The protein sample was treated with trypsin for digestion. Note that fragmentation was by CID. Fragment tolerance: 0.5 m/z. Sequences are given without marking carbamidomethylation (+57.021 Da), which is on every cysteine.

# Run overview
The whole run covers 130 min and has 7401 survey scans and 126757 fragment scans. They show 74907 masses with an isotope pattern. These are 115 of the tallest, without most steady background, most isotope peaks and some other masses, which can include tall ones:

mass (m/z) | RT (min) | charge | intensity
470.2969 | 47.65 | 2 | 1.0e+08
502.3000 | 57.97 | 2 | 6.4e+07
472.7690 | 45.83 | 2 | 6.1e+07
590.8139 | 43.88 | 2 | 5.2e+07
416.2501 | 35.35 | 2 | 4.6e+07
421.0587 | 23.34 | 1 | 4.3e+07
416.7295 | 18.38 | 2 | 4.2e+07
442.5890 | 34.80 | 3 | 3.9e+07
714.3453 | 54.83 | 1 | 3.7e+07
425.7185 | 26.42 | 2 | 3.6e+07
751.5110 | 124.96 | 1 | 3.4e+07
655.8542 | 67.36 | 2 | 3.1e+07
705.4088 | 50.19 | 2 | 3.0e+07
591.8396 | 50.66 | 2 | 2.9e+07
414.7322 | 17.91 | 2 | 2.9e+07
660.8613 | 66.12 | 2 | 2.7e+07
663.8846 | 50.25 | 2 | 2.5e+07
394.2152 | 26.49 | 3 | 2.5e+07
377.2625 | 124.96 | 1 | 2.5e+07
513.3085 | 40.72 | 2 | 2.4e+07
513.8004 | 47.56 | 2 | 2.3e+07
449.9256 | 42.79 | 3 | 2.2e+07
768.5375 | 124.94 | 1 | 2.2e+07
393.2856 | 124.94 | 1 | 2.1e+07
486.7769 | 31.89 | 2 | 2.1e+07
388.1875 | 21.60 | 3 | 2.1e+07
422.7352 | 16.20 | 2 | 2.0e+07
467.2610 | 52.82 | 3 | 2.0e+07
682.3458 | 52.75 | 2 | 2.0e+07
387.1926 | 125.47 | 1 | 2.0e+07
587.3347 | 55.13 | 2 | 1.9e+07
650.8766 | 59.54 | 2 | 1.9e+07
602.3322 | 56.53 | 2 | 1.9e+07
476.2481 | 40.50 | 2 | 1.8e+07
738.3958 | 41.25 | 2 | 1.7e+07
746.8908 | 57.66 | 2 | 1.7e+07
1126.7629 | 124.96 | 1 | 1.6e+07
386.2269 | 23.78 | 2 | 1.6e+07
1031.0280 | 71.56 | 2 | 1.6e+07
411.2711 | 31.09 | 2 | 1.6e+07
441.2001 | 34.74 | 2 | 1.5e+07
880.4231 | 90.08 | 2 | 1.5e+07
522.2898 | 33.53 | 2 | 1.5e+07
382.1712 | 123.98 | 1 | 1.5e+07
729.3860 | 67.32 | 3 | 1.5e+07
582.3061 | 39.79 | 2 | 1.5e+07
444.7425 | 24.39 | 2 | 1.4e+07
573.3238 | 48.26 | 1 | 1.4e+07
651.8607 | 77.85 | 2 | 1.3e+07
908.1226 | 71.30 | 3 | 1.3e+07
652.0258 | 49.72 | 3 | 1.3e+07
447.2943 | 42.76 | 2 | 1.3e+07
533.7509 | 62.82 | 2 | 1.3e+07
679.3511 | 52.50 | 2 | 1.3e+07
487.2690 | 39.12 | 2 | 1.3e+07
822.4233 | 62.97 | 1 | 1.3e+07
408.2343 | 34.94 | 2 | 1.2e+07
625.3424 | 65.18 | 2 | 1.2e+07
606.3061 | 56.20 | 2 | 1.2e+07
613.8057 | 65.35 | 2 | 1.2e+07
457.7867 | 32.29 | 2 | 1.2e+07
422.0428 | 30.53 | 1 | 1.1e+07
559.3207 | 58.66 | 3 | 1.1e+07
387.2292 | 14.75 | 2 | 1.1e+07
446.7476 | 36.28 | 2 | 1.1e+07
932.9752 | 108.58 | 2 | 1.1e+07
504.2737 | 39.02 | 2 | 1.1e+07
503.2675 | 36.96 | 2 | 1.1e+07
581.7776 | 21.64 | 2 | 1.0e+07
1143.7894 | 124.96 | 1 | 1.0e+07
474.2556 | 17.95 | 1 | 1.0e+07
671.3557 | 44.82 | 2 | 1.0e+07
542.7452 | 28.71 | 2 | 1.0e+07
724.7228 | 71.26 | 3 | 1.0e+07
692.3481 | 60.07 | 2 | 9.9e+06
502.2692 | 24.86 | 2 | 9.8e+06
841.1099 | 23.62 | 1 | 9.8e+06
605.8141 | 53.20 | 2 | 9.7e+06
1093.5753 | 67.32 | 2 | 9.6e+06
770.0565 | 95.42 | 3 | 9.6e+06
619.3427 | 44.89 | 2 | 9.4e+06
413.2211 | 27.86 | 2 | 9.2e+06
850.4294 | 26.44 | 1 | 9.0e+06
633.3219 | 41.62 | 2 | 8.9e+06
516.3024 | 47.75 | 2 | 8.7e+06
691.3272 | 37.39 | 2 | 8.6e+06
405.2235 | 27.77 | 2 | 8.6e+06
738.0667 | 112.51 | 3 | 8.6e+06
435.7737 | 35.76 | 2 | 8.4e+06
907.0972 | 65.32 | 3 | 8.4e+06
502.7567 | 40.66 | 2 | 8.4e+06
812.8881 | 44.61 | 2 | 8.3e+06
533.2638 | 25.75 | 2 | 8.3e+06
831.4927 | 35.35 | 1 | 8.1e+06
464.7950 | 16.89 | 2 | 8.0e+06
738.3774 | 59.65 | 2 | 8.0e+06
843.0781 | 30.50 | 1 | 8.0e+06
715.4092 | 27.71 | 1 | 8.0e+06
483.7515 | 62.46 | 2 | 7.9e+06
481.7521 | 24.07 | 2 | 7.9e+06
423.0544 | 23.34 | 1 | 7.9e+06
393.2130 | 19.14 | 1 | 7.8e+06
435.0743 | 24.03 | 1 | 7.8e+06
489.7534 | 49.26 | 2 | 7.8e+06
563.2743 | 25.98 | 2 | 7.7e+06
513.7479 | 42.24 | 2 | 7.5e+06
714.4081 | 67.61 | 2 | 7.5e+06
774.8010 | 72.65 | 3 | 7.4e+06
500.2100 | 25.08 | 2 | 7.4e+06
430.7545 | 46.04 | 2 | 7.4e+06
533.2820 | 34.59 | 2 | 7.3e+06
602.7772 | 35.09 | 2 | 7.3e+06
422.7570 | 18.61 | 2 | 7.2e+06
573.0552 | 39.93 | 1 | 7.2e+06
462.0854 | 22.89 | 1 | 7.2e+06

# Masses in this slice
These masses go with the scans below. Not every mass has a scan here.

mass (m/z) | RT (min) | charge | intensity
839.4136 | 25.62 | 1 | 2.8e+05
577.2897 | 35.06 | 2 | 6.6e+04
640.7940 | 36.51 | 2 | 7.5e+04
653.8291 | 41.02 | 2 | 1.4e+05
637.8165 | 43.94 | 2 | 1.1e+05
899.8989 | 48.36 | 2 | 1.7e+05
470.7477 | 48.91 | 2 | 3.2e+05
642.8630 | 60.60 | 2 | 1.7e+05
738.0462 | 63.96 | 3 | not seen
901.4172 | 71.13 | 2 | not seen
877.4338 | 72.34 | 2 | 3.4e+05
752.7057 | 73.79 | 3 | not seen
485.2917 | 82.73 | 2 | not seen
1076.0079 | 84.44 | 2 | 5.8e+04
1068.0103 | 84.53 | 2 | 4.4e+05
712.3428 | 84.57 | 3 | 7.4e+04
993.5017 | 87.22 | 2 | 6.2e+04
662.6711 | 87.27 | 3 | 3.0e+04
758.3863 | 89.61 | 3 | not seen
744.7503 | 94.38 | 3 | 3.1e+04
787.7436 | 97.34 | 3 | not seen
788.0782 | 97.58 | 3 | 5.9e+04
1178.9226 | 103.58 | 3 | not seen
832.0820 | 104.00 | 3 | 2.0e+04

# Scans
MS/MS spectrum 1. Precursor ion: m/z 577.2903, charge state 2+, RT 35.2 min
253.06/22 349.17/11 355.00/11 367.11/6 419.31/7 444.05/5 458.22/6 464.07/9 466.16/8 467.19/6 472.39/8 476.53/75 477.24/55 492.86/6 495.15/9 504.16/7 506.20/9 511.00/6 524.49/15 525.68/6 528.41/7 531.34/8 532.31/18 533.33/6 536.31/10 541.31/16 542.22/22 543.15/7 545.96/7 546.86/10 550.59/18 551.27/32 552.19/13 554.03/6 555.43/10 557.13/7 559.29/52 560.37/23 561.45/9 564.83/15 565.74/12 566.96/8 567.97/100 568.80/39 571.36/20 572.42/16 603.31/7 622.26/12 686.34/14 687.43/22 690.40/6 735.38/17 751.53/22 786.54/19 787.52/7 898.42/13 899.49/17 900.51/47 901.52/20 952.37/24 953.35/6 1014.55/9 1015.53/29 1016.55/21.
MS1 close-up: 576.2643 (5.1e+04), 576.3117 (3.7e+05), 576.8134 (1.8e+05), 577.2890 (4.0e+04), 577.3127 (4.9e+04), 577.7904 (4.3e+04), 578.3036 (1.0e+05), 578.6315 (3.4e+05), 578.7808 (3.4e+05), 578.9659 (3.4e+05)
Peak assignments: 349.17 = y3+ +DSK | 464.07 = y4+ +D | 551.27 = y5+ +S | 622.26 = y6+ +A | 735.38 = y7+ +L | 898.42 = y8+ +Y | 506.20 = y9++ +L | 419.31 = b4+ | 532.31 = b5+ +L | 603.31 = b6+ +A | 690.40 = b7+ +S | 567.97 = precursor-H2O++ | 552.19 = y5+ isotope
Assignment: AALYLASDDSK
How sure: 0.99
Alternatives: none close

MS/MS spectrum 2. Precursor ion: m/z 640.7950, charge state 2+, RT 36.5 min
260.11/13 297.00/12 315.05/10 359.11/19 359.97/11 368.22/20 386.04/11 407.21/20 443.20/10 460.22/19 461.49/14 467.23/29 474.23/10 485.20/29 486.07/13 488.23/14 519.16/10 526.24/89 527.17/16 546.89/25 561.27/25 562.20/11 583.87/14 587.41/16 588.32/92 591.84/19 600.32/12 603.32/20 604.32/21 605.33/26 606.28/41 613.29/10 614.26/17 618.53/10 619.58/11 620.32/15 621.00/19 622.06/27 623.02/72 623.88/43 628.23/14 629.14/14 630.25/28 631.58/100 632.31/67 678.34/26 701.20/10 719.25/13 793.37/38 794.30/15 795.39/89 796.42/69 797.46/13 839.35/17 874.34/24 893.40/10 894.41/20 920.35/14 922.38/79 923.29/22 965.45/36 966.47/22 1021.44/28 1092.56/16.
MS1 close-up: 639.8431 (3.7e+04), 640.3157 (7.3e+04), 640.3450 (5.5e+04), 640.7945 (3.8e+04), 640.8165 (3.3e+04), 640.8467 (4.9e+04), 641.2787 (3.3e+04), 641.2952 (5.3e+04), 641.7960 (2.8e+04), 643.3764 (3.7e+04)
Peak assignments: 407.21 = y3+ +PYK | 678.34 = y6+ +PSS | 793.37 = y7+ +D | 922.38 = y8+ +E | 1021.44 = y9+ +V | 1092.56 = y10+ +A | 546.89 = y10++ | 260.11 = b3+ +GMA | 359.11 = b4+ +V | 488.23 = b5+ +E | 603.32 = b6+ +D | 874.34 = b9+ +PSS | 460.22 = a5+ | 631.58 = precursor-H2O++ | 794.30 = y7+ isotope | 923.29 = y8+ isotope
Assignment: GMAVEDPSSPYK
How sure: 0.99
Alternatives: none close

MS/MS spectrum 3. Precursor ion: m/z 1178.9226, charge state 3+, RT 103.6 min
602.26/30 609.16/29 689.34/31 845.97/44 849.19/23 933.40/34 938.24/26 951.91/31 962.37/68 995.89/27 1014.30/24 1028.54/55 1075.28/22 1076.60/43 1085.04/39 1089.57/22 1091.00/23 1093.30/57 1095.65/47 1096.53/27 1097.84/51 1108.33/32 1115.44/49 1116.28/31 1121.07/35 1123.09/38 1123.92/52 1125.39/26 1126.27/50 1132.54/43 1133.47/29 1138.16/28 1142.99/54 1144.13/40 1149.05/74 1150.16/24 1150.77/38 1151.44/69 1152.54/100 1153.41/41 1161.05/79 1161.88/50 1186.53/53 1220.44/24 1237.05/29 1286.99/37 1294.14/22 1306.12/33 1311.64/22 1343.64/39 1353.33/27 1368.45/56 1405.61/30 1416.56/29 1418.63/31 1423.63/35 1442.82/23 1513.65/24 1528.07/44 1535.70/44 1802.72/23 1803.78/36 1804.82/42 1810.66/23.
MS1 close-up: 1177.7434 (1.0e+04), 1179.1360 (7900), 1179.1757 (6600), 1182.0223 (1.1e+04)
Peak assignments: 602.26 = y5+ | 689.34 = y6+ +S | 849.19 = y7+ +C | 962.37 = y8+ +L | 1075.28 = y9+ +L | 1132.54 = y10+ +G | 1405.61 = y13+ +DAS | 1115.44 = b10+ | 951.91 = b17++ | 1286.99 = b25++ | 1343.64 = b26++ +L | 1423.63 = b27++ +C | 1311.64 = b12-H2O+ | 1149.05 = b22-H2O++ | 1014.30 = y20-H2O++ or y20-NH3++ | 1802.72 = b16+ or y18+ | 1116.28 = b10+ isotope | 1133.47 = y10+ isotope
Assignment: FVPAIEGQLCTICELAVVGADASGLLCSPTQTR picked at isotope +1
How sure: 0.65
Alternatives: FVPAIEGQ[Deamidated]LCTICELAVVGADASGLLCSPTQTR 0.25
Either deamidation, or the instrument picked a heavier isotope.

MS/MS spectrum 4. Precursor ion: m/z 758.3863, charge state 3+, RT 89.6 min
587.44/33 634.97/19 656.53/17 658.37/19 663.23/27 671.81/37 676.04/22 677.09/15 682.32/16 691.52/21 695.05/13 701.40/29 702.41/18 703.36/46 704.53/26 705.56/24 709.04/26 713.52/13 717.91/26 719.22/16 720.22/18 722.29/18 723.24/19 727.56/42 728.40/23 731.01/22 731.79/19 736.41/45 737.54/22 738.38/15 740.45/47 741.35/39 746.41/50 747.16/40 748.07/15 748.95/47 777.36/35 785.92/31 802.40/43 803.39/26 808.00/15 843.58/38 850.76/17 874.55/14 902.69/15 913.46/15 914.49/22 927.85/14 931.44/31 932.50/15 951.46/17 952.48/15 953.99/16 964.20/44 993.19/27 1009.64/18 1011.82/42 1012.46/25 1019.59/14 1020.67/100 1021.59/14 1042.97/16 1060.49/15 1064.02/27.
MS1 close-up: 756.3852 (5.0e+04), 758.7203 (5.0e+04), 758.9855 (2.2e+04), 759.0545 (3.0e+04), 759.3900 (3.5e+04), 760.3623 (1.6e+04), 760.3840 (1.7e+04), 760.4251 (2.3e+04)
Peak assignments: 703.36 = y6+ | 802.40 = y7+ +V | 931.44 = y8+ +E | 902.69 = y15++ | 1009.64 = y17++ +DV | 682.32 = b7+ | 671.81 = b12++ | 736.41 = b13++ +E | 785.92 = b14++ +V | 964.20 = b17++ +EQV | 1020.67 = b18++ +L | 1064.02 = b19++ +S | 914.49 = b16++ or y8-NH3+ | 1060.49 = y9-H2O+ or y18++ | 704.53 = y6+ isotope | 803.39 = y7+ isotope | 932.50 = y8+ isotope
Assignment: GPTDVLVHDFNFEVEQVLSK
How sure: 0.99
Alternatives: none close

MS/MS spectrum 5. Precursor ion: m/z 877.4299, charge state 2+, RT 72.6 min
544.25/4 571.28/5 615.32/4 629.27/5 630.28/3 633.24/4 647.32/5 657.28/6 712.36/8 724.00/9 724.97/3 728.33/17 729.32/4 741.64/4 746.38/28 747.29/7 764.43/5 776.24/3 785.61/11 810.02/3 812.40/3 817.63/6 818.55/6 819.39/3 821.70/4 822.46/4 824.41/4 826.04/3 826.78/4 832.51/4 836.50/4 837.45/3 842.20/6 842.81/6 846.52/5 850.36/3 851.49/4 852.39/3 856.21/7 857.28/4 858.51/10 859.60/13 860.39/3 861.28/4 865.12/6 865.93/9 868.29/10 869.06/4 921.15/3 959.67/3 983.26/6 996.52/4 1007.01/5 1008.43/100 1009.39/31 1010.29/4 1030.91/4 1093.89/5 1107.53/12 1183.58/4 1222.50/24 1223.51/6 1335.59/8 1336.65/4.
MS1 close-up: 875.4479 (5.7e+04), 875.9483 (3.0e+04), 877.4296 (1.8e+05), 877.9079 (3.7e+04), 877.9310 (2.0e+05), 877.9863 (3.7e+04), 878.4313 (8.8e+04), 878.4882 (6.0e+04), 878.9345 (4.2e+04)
Peak assignments: 764.43 = y6+ | 1008.43 = y8+ +PF | 1107.53 = y9+ +V | 1222.50 = y10+ +D | 1335.59 = y11+ +L | 785.61 = y13++ +SF | 647.32 = b6+ | 746.38 = b7+ +V | 629.27 = b6-H2O+ | 728.33 = b7-H2O+ | 868.29 = precursor-H2O++ | 729.32 = b7-H2O+ isotope | 1009.39 = y8+ isotope | 1223.51 = y10+ isotope | 1336.65 = y11+ isotope
Assignment: LASFLDVPFTEEEEK
How sure: 0.99
Alternatives: none close

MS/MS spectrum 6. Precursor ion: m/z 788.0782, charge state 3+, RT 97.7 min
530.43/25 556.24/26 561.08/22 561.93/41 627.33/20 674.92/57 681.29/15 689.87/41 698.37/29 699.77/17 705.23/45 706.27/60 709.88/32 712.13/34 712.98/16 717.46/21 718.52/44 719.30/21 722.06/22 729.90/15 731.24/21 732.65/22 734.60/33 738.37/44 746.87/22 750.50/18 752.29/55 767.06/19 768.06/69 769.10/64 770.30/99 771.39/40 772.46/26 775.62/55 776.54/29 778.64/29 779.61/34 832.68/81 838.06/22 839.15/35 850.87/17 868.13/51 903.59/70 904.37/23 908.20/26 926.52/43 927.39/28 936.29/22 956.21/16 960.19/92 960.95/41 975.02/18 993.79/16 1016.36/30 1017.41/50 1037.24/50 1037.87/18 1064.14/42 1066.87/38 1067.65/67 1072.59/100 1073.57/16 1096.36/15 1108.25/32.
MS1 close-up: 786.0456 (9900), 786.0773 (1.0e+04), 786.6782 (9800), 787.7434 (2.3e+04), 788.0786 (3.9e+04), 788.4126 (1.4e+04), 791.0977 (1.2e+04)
Peak assignments: 530.43 = y5+ | 561.08 = y10++ | 689.87 = y12++ +EE | 718.52 = y13++ +G | 768.06 = y14++ +V | 832.68 = y15++ +E | 868.13 = y16++ +A | 903.59 = y17++ +A | 960.19 = y18++ +I | 556.24 = b5+ | 627.33 = b6+ +A | 698.37 = b7+ +A | 926.52 = b9+ +EV | 778.64 = b15++ | 1037.24 = b19++ | 1072.59 = b20++ +A | 1108.25 = b21++ +A | 927.39 = b9+ isotope
Assignment: DLTIIAAEVGEEGQEYLQLAAK picked at isotope +1
How sure: 0.99
Alternatives: none close

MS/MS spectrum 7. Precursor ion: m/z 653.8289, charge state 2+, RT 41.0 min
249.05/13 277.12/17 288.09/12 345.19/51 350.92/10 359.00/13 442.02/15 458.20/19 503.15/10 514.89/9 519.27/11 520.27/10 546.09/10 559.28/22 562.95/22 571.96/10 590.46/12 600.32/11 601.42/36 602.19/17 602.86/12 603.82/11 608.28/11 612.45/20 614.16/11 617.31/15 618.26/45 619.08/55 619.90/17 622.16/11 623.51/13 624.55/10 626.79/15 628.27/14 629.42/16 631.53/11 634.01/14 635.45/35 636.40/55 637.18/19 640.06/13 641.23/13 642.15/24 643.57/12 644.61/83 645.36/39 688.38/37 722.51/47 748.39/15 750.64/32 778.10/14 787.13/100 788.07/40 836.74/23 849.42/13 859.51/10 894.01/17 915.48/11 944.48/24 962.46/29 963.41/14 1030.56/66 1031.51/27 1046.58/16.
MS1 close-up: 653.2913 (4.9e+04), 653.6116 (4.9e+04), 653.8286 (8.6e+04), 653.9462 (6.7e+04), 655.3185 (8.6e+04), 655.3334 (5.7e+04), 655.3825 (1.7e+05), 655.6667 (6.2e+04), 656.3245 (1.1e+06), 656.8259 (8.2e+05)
Peak assignments: 345.19 = y3+ +PTK | 458.20 = y4+ +L | 559.28 = y5+ +T | 688.38 = y6+ +E | 787.13 = y7+ +V | 915.48 = y8+ +Q | 1030.56 = y9+ +D | 277.12 = b2+ +FE | 619.08 = b5+ +DQV | 748.39 = b6+ +E | 849.42 = b7+ +T | 962.46 = b8+ +L | 503.15 = b4-NH3+ | 944.48 = b8-H2O+ | 249.05 = a2+ | 644.61 = precursor-H2O++ | 619.90 = b5+ isotope | 788.07 = y7+ isotope | 963.41 = b8+ isotope | 1031.51 = y9+ isotope
Assignment: FEDQVETLPTK
How sure: 0.99
Alternatives: none close

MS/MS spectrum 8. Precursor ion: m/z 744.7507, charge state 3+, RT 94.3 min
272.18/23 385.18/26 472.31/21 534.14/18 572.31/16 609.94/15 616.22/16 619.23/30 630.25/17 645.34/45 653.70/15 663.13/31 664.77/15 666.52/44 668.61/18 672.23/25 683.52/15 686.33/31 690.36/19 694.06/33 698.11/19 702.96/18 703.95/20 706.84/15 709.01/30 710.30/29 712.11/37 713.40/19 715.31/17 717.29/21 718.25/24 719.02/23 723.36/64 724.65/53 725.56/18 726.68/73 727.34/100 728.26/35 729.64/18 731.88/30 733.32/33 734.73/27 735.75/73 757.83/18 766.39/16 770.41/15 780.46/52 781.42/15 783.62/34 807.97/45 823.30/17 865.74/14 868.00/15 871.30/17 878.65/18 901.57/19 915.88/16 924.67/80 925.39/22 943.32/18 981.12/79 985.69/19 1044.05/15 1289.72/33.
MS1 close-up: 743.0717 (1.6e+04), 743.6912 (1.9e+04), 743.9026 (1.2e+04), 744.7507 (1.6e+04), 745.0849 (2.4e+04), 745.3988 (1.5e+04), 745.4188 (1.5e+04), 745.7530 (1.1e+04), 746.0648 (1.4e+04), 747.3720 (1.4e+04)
Peak assignments: 272.18 = y2+ +PR | 385.18 = y3+ +I | 666.52 = y6+ +PAL | 723.36 = y7+ +G | 780.46 = y8+ +G | 943.32 = y9+ +Y | 472.31 = y9++ | 731.88 = y14++ | 770.41 = b8+ | 609.94 = b12++ | 1289.72 = b13+ +A | 645.34 = b13++ | 727.34 = b14++ +Y | 868.00 = b18++ | 924.67 = b19++ +L | 981.12 = b20++ +I | 781.42 = y8+ isotope
Assignment: SGATLVQLYTALAYGGPALIPR
How sure: 0.90
Alternatives: none close

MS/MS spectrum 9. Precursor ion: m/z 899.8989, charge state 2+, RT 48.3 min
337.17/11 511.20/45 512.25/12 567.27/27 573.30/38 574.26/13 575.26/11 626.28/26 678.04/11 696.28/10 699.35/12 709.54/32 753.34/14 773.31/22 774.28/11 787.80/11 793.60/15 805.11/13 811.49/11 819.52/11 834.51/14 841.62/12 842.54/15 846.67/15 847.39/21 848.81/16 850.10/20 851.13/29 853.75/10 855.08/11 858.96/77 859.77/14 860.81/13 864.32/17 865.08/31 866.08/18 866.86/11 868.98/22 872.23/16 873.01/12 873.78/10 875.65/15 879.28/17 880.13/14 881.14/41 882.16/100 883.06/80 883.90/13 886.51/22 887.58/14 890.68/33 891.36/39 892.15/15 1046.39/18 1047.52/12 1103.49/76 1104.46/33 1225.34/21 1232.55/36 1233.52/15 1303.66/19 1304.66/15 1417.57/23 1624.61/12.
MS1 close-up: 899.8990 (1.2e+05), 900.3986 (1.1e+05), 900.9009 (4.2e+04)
Peak assignments: 511.20 = y4+ | 626.28 = y5+ +D | 773.31 = y6+ +F | 886.51 = y7+ +L | 1046.39 = y8+ +C | 1103.49 = y9+ +G | 1232.55 = y10+ +E | 1303.66 = y11+ +A | 1417.57 = y12+ +N | 709.54 = y12++ | 567.27 = b6+ | 696.28 = b7+ +E | 753.34 = b8+ +G | 1624.61 = b15+ | 891.36 = precursor-H2O++ | 512.25 = y4+ isotope | 774.28 = y6+ isotope | 887.58 = y7+ isotope | 1047.52 = y8+ isotope | 1104.46 = y9+ isotope | 1233.52 = y10+ isotope | 1304.66 = y11+ isotope
Assignment: [Gln->pyro-Glu]-QNGVNAEGCLFDQHAR
How sure: 0.99
Alternatives: none close

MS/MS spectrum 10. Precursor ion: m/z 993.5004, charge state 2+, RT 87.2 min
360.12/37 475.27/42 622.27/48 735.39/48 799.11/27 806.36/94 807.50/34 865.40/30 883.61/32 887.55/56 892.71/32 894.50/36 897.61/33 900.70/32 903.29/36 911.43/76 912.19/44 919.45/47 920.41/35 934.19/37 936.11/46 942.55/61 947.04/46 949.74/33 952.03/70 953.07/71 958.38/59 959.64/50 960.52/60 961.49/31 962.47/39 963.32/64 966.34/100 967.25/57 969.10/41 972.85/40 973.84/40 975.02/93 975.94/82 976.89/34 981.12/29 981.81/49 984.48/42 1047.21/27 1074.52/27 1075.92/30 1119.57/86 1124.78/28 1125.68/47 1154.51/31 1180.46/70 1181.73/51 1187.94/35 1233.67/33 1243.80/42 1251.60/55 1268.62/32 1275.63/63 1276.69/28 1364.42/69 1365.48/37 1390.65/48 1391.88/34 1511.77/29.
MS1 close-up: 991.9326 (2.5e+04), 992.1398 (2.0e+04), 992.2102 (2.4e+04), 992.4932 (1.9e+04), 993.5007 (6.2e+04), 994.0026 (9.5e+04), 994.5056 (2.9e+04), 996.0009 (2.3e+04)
Peak assignments: 360.12 = y3+ +GQR | 475.27 = y4+ +D | 622.27 = y5+ +F | 735.39 = y6+ +L | 806.36 = y7+ +A | 919.45 = y8+ +L | 1119.57 = y10+ +EA | 1275.63 = y12+ +GV | 1390.65 = y13+ +D | 1180.46 = b11+ | 1251.60 = b12+ +A | 1511.77 = b14+ +LF | 984.48 = precursor-H2O++ | 807.50 = y7+ isotope | 920.41 = y8+ isotope | 1276.69 = y12+ isotope
Assignment: VGLYYDGVEALALFDGQR
How sure: 0.99
Alternatives: none close

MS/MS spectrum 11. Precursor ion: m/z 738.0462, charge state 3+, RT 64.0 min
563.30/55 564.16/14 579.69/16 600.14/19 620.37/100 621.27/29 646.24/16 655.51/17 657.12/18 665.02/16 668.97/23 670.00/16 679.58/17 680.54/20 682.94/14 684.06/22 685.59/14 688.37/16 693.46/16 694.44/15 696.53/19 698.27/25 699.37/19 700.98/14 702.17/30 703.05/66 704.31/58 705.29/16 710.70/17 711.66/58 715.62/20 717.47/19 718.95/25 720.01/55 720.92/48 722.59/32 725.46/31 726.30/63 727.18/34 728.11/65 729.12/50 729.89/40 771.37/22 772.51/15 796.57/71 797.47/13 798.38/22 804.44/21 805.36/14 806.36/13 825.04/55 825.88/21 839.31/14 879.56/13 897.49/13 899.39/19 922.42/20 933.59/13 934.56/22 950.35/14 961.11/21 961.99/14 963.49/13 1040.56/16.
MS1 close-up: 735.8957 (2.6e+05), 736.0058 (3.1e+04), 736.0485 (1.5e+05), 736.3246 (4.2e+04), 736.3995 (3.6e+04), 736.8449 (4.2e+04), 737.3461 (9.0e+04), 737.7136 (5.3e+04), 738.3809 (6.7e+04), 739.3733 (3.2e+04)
Peak assignments: 563.30 = y6+ | 620.37 = y7+ +G | 804.44 = y9+ +AI | 657.12 = y14++ | 963.49 = y21++ | 899.39 = b10+ | 668.97 = b14++ | 704.31 = b15++ +A | 796.57 = b17++ +AI | 825.04 = b18++ +G | 961.11 = b21++ +GQS | 564.16 = y6+ isotope | 621.27 = y7+ isotope | 805.36 = y9+ isotope
Assignment: LDGDAAAGVELPQVAAIGGQSSGK picked at isotope +1
How sure: 0.80
Alternatives: none of these 0.20

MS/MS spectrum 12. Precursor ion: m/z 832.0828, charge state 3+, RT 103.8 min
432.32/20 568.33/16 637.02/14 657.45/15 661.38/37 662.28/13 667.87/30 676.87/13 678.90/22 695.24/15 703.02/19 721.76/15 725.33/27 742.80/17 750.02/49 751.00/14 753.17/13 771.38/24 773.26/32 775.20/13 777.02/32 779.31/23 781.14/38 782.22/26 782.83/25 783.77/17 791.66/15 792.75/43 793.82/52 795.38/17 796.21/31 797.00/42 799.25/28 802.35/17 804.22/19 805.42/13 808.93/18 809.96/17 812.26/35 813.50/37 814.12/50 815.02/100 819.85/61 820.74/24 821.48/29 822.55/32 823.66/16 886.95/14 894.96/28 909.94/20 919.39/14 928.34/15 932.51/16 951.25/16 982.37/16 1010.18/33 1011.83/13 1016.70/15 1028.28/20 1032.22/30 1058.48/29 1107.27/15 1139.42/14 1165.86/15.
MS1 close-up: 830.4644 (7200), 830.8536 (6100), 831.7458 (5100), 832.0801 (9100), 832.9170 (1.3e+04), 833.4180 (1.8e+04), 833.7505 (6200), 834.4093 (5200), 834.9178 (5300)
Peak assignments: -
Assignment: no reliable match

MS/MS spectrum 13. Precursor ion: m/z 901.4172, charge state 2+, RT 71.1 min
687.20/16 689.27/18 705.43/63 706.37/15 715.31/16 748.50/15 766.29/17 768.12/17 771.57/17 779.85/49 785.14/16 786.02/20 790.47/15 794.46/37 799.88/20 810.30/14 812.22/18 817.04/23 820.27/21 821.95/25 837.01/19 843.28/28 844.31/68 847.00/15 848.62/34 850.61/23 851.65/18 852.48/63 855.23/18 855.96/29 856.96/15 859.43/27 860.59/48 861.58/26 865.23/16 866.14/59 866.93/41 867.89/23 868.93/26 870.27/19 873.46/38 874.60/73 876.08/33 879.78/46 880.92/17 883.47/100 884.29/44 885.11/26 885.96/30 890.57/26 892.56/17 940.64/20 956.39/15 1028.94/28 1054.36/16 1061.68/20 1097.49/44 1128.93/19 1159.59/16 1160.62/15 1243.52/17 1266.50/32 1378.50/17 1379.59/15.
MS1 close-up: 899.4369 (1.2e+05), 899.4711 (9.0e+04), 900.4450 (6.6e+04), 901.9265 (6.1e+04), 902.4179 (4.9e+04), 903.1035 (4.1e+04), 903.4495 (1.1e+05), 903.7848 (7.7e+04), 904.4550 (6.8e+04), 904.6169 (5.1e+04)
Peak assignments: 705.43 = y6+ | 852.48 = y7+ +F | 1243.52 = y10+ +FDE | 794.46 = y13++ +SEQ | 844.31 = y14++ +V | 1097.49 = b9+ | 1378.50 = b12+ +PLA | 689.27 = b6-NH3+ | 892.56 = precursor-H2O++ | 1379.59 = b12+ isotope
Assignment: DVSEQFDEFPLAYNK
How sure: 0.90
Alternatives: none close

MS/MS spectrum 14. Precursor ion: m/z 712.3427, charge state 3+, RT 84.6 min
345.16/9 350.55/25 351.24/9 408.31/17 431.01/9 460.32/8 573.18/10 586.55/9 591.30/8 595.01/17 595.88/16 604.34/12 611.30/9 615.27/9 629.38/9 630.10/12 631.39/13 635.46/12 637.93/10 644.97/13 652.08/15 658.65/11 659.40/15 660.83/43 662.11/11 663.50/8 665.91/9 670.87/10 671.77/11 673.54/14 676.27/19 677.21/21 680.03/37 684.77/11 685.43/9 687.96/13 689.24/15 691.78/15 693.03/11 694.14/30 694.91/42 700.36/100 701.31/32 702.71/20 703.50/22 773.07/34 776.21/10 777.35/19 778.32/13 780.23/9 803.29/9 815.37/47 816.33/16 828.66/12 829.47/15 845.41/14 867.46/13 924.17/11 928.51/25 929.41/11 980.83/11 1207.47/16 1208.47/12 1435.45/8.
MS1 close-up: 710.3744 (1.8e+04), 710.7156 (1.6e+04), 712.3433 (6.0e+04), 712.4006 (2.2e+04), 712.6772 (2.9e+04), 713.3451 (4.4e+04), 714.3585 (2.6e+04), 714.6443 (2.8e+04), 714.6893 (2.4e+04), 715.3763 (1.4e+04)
Peak assignments: 345.16 = y3+ +GIR | 700.36 = y6+ +PEE | 815.37 = y7+ +D | 408.31 = y7++ | 928.51 = y8+ +L | 615.27 = y11++ +TSL | 680.03 = y12++ +E | 773.07 = y13++ +W | 829.47 = y14++ +L | 591.30 = b6+ | 777.35 = b7+ +W | 1207.47 = b11+ | 604.34 = b11++ | 660.83 = b12++ +L | 701.31 = y6+ isotope | 816.33 = y7+ isotope | 929.41 = y8+ isotope | 1208.47 = b11+ isotope
Assignment: GMTGMLWETSLLDPEEGIR
How sure: 0.90
Alternatives: none close

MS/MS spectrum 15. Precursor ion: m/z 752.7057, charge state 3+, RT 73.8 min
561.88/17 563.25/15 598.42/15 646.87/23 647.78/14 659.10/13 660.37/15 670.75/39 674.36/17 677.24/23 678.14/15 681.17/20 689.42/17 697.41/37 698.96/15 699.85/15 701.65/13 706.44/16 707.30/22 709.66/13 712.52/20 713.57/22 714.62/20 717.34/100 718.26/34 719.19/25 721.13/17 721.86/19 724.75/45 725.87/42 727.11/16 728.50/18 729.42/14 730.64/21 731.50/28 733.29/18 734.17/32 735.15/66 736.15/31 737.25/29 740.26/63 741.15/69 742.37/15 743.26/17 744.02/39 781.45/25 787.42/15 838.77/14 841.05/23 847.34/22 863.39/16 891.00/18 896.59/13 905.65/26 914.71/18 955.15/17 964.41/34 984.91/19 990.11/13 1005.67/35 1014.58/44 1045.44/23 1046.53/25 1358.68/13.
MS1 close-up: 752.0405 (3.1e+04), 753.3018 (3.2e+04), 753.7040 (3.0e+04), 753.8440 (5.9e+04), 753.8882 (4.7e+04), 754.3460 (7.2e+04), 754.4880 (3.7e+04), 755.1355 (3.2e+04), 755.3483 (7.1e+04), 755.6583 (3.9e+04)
Peak assignments: 563.25 = y5+ | 677.24 = y6+ +N | 863.39 = y7+ +W | 964.41 = y8+ +T | 914.71 = y16++ | 1014.58 = y18++ +TV | 743.26 = b7+ | 561.88 = b10++ +LEH | 646.87 = b12++ +VA | 697.41 = b13++ +T | 847.34 = b15++ +WN | 891.00 = b16++ +S | 984.91 = b18++ +GM
Assignment: DITVEQGLEHVATWNSGMLR
How sure: 0.99
Alternatives: none close

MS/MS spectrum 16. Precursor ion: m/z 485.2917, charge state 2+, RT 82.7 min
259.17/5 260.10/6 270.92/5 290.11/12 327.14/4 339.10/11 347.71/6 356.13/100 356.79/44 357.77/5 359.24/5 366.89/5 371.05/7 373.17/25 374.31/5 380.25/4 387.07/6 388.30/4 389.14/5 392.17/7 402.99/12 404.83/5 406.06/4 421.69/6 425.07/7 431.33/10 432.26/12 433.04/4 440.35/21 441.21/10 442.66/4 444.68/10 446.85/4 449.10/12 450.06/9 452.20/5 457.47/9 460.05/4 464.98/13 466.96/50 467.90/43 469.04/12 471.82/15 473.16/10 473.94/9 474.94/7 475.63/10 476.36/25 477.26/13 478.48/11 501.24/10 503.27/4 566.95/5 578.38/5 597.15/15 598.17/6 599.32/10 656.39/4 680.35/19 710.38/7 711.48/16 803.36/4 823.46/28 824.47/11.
Peak assignments: 260.10 = y2+ +IK | 373.17 = y3+ +L | 501.24 = y4+ +Q | 711.48 = y6+ +PL | 259.17 = b2+ +[Gln->pyro-Glu]-QF | 356.13 = b3+ +P | 597.15 = b5+ +LQ | 710.38 = b6+ +L | 823.46 = b7+ +I | 339.10 = b3-NH3+ | 452.20 = b4-NH3+ | 476.36 = precursor-H2O++ | 374.31 = y3+ isotope | 598.17 = b5+ isotope | 824.47 = b7+ isotope
Assignment: [Gln->pyro-Glu]-QFPLQLIK
How sure: 0.98
Alternatives: none close

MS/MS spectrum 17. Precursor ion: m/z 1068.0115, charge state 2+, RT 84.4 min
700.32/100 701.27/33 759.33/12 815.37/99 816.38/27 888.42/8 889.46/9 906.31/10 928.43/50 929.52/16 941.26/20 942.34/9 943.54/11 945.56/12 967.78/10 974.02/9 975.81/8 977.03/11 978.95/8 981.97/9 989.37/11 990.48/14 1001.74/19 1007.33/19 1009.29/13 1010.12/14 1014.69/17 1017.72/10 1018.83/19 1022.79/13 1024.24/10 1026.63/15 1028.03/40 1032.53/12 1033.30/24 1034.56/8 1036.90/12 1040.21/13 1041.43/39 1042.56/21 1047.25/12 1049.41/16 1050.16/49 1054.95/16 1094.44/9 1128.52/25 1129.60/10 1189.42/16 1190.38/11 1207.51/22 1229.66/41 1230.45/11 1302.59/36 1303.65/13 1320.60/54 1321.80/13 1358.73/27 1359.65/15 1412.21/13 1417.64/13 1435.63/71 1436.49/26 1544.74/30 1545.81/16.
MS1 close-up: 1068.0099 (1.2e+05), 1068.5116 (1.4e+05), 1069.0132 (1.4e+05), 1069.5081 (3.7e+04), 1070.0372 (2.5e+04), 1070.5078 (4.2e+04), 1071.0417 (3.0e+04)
The same neutral mass as scan 14, in a different charge state and at about the same time. The peaks in common include that scan's b11+, y6+, y7+ and y8+.
Peak assignments: 700.32 = y6+ | 815.37 = y7+ +D | 928.43 = y8+ +L | 1041.43 = y9+ +L | 1128.52 = y10+ +S | 1229.66 = y11+ +T | 1358.73 = y12+ +E | 1544.74 = y13+ +W | 974.02 = y17++ | 906.31 = b8+ | 1007.33 = b9+ +T | 1094.44 = b10+ +S | 1207.51 = b11+ +L | 1320.60 = b12+ +L | 1435.63 = b13+ +D | 759.33 = b7-H2O+ | 888.42 = b8-H2O+ | 989.37 = b9-H2O+ | 1189.42 = b11-H2O+ | 1302.59 = b12-H2O+ | 1417.64 = b13-H2O+ | 701.27 = y6+ isotope | 816.38 = y7+ isotope | 929.52 = y8+ isotope | 1042.56 = y9+ isotope | 1129.60 = y10+ isotope | 1190.38 = b11-H2O+ isotope | 1303.65 = b12-H2O+ isotope | 1359.65 = y12+ isotope | 1436.49 = b13+ isotope | 1545.81 = y13+ isotope
Assignment: GMTGMLWETSLLDPEEGIR
How sure: 0.99
Alternatives: none close

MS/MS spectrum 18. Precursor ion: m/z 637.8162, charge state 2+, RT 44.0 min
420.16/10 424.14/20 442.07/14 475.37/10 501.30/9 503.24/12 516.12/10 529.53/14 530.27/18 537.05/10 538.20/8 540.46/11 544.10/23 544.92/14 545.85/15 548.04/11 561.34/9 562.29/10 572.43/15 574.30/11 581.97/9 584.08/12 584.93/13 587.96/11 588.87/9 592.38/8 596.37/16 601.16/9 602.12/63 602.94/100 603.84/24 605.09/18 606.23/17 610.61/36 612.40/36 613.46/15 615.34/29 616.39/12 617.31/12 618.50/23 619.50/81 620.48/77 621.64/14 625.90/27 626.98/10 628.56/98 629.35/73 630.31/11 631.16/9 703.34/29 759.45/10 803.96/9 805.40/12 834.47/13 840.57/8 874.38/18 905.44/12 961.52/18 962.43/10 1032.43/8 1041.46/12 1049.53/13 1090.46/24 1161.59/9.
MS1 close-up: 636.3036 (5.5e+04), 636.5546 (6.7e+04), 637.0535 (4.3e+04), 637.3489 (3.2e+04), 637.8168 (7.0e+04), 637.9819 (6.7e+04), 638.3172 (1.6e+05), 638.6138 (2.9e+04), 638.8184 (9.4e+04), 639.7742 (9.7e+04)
Peak assignments: 420.16 = y3+ +WSK | 759.45 = y6+ +EPL | 874.38 = y7+ +D | 961.52 = y8+ +S | 1090.46 = y9+ +E | 545.85 = y9++ | 1161.59 = y10+ +A | 516.12 = b5+ | 1041.46 = b9+ | 628.56 = precursor-H2O++ | 962.43 = y8+ isotope
Assignment: IAESDEPLWSK
How sure: 0.98
Alternatives: none close

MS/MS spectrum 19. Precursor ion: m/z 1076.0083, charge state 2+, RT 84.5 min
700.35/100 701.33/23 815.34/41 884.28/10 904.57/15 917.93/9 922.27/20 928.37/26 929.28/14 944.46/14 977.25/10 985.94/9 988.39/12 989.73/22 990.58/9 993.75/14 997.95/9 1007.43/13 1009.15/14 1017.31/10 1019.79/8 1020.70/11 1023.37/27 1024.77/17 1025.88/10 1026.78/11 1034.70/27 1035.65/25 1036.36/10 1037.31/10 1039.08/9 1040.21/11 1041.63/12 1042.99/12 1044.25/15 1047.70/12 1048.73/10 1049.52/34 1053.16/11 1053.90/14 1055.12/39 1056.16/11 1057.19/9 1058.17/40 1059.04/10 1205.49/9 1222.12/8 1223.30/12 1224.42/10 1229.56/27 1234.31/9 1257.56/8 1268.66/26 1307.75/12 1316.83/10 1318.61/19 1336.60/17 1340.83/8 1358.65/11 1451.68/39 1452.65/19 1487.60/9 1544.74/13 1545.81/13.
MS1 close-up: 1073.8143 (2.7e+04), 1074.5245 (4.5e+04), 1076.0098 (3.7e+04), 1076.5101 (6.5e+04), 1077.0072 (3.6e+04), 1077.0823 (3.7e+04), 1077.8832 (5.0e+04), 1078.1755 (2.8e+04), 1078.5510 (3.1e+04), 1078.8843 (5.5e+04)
Compared with scan 17, this peptide measures about 15.99 Da heavier. The peaks in common include that scan's y6+, y7+, y8+, y9+, y11+, y12+ and y13+. Shifted by that mass: that scan's b8+ to 922.27, b9+ to 1023.37, b12+ to 1336.60, b13+ to 1451.68.
Peak assignments: 700.35 = y6+ | 815.34 = y7+ +D | 928.37 = y8+ +L | 1041.63 = y9+ +L | 1229.56 = y11+ +TS | 1358.65 = y12+ +E | 1544.74 = y13+ +W | 1047.70 = y18++ | 922.27 = b8+ | 1023.37 = b9+ +T | 1336.60 = b12+ +SLL | 1451.68 = b13+ +D | 1205.49 = b11-H2O+ | 1318.61 = b12-H2O+ | 701.33 = y6+ isotope | 929.28 = y8+ isotope | 1452.65 = b13+ isotope | 1545.81 = y13+ isotope
Assignment: GM[Oxidation]TGMLWETSLLDPEEGIR
How sure: 0.55
Alternatives: GMTGM[Oxidation]LWETSLLDPEEGIR 0.40
These differ only in where the modification sits.

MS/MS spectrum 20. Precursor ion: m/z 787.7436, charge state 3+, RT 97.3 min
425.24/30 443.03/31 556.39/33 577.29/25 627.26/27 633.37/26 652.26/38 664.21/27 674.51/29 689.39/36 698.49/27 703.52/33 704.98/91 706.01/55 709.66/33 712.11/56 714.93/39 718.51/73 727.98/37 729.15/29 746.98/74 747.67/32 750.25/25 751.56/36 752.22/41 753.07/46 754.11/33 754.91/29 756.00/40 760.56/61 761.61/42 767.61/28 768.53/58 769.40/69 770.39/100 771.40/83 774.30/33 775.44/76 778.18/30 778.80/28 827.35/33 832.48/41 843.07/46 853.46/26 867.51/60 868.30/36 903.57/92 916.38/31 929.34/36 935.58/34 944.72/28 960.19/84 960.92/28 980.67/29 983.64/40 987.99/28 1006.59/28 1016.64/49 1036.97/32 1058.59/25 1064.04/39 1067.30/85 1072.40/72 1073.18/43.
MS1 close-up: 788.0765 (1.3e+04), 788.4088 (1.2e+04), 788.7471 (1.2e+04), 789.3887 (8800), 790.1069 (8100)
Peak assignments: 935.58 = y8+ | 718.51 = y13++ | 832.48 = y15++ +EV | 903.57 = y17++ +AA | 960.19 = y18++ +I | 1016.64 = y19++ +I | 1067.30 = y20++ +T | 556.39 = b5+ | 627.26 = b6+ +A | 698.49 = b7+ +A | 827.35 = b8+ +E | 983.64 = b10+ +VG | 778.80 = b15++ | 916.38 = b17++ +YL | 980.67 = b18++ +Q | 1036.97 = b19++ +L
Assignment: DLTIIAAEVGEEGQEYLQLAAK
How sure: 0.99
Alternatives: none close

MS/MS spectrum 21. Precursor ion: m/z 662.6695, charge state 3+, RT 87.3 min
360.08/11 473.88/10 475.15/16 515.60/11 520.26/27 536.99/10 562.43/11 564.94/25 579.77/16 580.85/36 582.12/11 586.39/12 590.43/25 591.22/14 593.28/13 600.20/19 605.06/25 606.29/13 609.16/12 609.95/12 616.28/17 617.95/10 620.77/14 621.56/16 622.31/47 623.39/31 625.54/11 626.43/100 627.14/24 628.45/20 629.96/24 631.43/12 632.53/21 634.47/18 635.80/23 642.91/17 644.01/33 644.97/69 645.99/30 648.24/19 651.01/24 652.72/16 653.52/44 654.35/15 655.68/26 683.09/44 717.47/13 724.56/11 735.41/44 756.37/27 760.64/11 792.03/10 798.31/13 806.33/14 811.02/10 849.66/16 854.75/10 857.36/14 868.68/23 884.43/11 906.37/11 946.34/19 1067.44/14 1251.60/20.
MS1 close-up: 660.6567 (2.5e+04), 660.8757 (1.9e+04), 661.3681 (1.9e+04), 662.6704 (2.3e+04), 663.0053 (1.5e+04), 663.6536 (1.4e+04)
Same neutral mass as scan 10, at another charge and at about the same time. Recurring here: scan 10's b12+, y3+, y4+, y5+, y6+ and y7+.
Peak assignments: 360.08 = y3+ +GQR | 475.15 = y4+ +D | 622.31 = y5+ +F | 735.41 = y6+ +L | 806.33 = y7+ +A | 1067.44 = b10+ | 1251.60 = b12+ +LA | 626.43 = b12++ | 683.09 = b13++ +L | 756.37 = b14++ +F | 717.47 = y6-H2O+ | 906.37 = b17++ or y16-H2O++
Assignment: VGLYYDGVEALALFDGQR
How sure: 0.90
Alternatives: none close

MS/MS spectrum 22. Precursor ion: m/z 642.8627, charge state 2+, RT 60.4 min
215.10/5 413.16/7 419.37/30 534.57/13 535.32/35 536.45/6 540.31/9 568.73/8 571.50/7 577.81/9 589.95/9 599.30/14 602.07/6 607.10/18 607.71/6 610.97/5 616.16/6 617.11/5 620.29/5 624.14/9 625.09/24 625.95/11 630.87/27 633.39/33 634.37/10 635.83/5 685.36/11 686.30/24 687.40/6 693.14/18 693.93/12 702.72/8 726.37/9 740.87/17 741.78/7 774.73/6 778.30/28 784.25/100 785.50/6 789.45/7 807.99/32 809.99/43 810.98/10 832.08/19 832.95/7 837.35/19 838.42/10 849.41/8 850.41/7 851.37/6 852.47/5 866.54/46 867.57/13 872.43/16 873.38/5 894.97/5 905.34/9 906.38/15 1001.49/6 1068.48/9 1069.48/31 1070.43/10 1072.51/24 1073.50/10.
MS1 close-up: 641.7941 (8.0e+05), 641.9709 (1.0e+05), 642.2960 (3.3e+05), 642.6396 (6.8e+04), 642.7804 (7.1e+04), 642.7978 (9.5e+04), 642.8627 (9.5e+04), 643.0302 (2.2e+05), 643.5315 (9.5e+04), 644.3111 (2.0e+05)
Peak assignments: 686.30 = y6+ | 872.43 = y7+ +W | 1001.49 = y8+ +E | 1072.51 = y9+ +A | 413.16 = b4+ | 599.30 = b5+ +W | 633.39 = precursor-H2O++ | 687.40 = y6+ isotope | 873.38 = y7+ isotope | 1073.50 = y9+ isotope
Assignment: LVAEWPTEVIK
How sure: 0.55
Alternatives: none of these 0.45

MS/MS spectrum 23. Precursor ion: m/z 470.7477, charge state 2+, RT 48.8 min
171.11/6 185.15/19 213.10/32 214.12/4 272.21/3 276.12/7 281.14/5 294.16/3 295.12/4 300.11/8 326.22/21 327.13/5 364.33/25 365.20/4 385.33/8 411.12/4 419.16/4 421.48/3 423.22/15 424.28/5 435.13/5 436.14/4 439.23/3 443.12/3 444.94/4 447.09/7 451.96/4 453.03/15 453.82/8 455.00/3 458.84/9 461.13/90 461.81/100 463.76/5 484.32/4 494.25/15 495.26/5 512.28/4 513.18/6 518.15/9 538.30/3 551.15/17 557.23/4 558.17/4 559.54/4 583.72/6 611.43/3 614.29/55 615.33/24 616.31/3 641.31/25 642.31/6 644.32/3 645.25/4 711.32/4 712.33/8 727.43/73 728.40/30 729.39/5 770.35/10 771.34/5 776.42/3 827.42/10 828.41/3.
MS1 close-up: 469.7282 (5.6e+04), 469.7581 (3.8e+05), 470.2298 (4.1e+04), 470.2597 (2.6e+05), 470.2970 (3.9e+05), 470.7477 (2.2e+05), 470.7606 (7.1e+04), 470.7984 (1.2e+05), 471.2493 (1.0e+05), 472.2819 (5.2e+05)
Peak assignments: 276.12 = y2+ +TR | 423.22 = y3+ +F | 494.25 = y4+ +A | 641.31 = y5+ +F | 770.35 = y6+ +E | 827.42 = y7+ +G | 171.11 = b2+ +LG | 300.11 = b3+ +E | 518.15 = b5+ +FA | 272.21 = a3+ | 419.16 = a4+ | 461.81 = precursor-H2O++ | 424.28 = y3+ isotope | 495.26 = y4+ isotope | 642.31 = y5+ isotope | 771.34 = y6+ isotope | 828.41 = y7+ isotope
Assignment: LGEFAFTR
How sure: 0.99
Alternatives: none close

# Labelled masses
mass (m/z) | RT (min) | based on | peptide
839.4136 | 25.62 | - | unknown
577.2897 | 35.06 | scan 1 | AALYLASDDSK
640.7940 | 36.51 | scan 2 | GMAVEDPSSPYK
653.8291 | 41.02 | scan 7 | FEDQVETLPTK
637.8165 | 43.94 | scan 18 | IAESDEPLWSK
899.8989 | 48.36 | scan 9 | [Gln->pyro-Glu]-QNGVNAEGCLFDQHAR
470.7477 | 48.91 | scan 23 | LGEFAFTR
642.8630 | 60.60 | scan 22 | LVAEWPTEVIK (uncertain)
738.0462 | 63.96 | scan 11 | LDGDAAAGVELPQVAAIGGQSSGK picked at isotope +1 (uncertain)
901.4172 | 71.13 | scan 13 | DVSEQFDEFPLAYNK
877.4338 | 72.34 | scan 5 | LASFLDVPFTEEEEK
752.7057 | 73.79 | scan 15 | DITVEQGLEHVATWNSGMLR
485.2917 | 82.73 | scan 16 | [Gln->pyro-Glu]-QFPLQLIK
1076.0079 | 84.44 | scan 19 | GM[Oxidation]TGMLWETSLLDPEEGIR (site uncertain)
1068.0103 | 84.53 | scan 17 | GMTGMLWETSLLDPEEGIR
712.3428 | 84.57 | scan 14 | GMTGMLWETSLLDPEEGIR
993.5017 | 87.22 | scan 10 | VGLYYDGVEALALFDGQR
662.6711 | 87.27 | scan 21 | VGLYYDGVEALALFDGQR
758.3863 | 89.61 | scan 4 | GPTDVLVHDFNFEVEQVLSK
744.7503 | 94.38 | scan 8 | SGATLVQLYTALAYGGPALIPR
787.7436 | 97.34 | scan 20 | DLTIIAAEVGEEGQEYLQLAAK
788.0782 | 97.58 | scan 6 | DLTIIAAEVGEEGQEYLQLAAK picked at isotope +1
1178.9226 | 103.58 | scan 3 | FVPAIEGQLCTICELAVVGADASGLLCSPTQTR picked at isotope +1 (uncertain)
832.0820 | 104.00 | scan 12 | unknown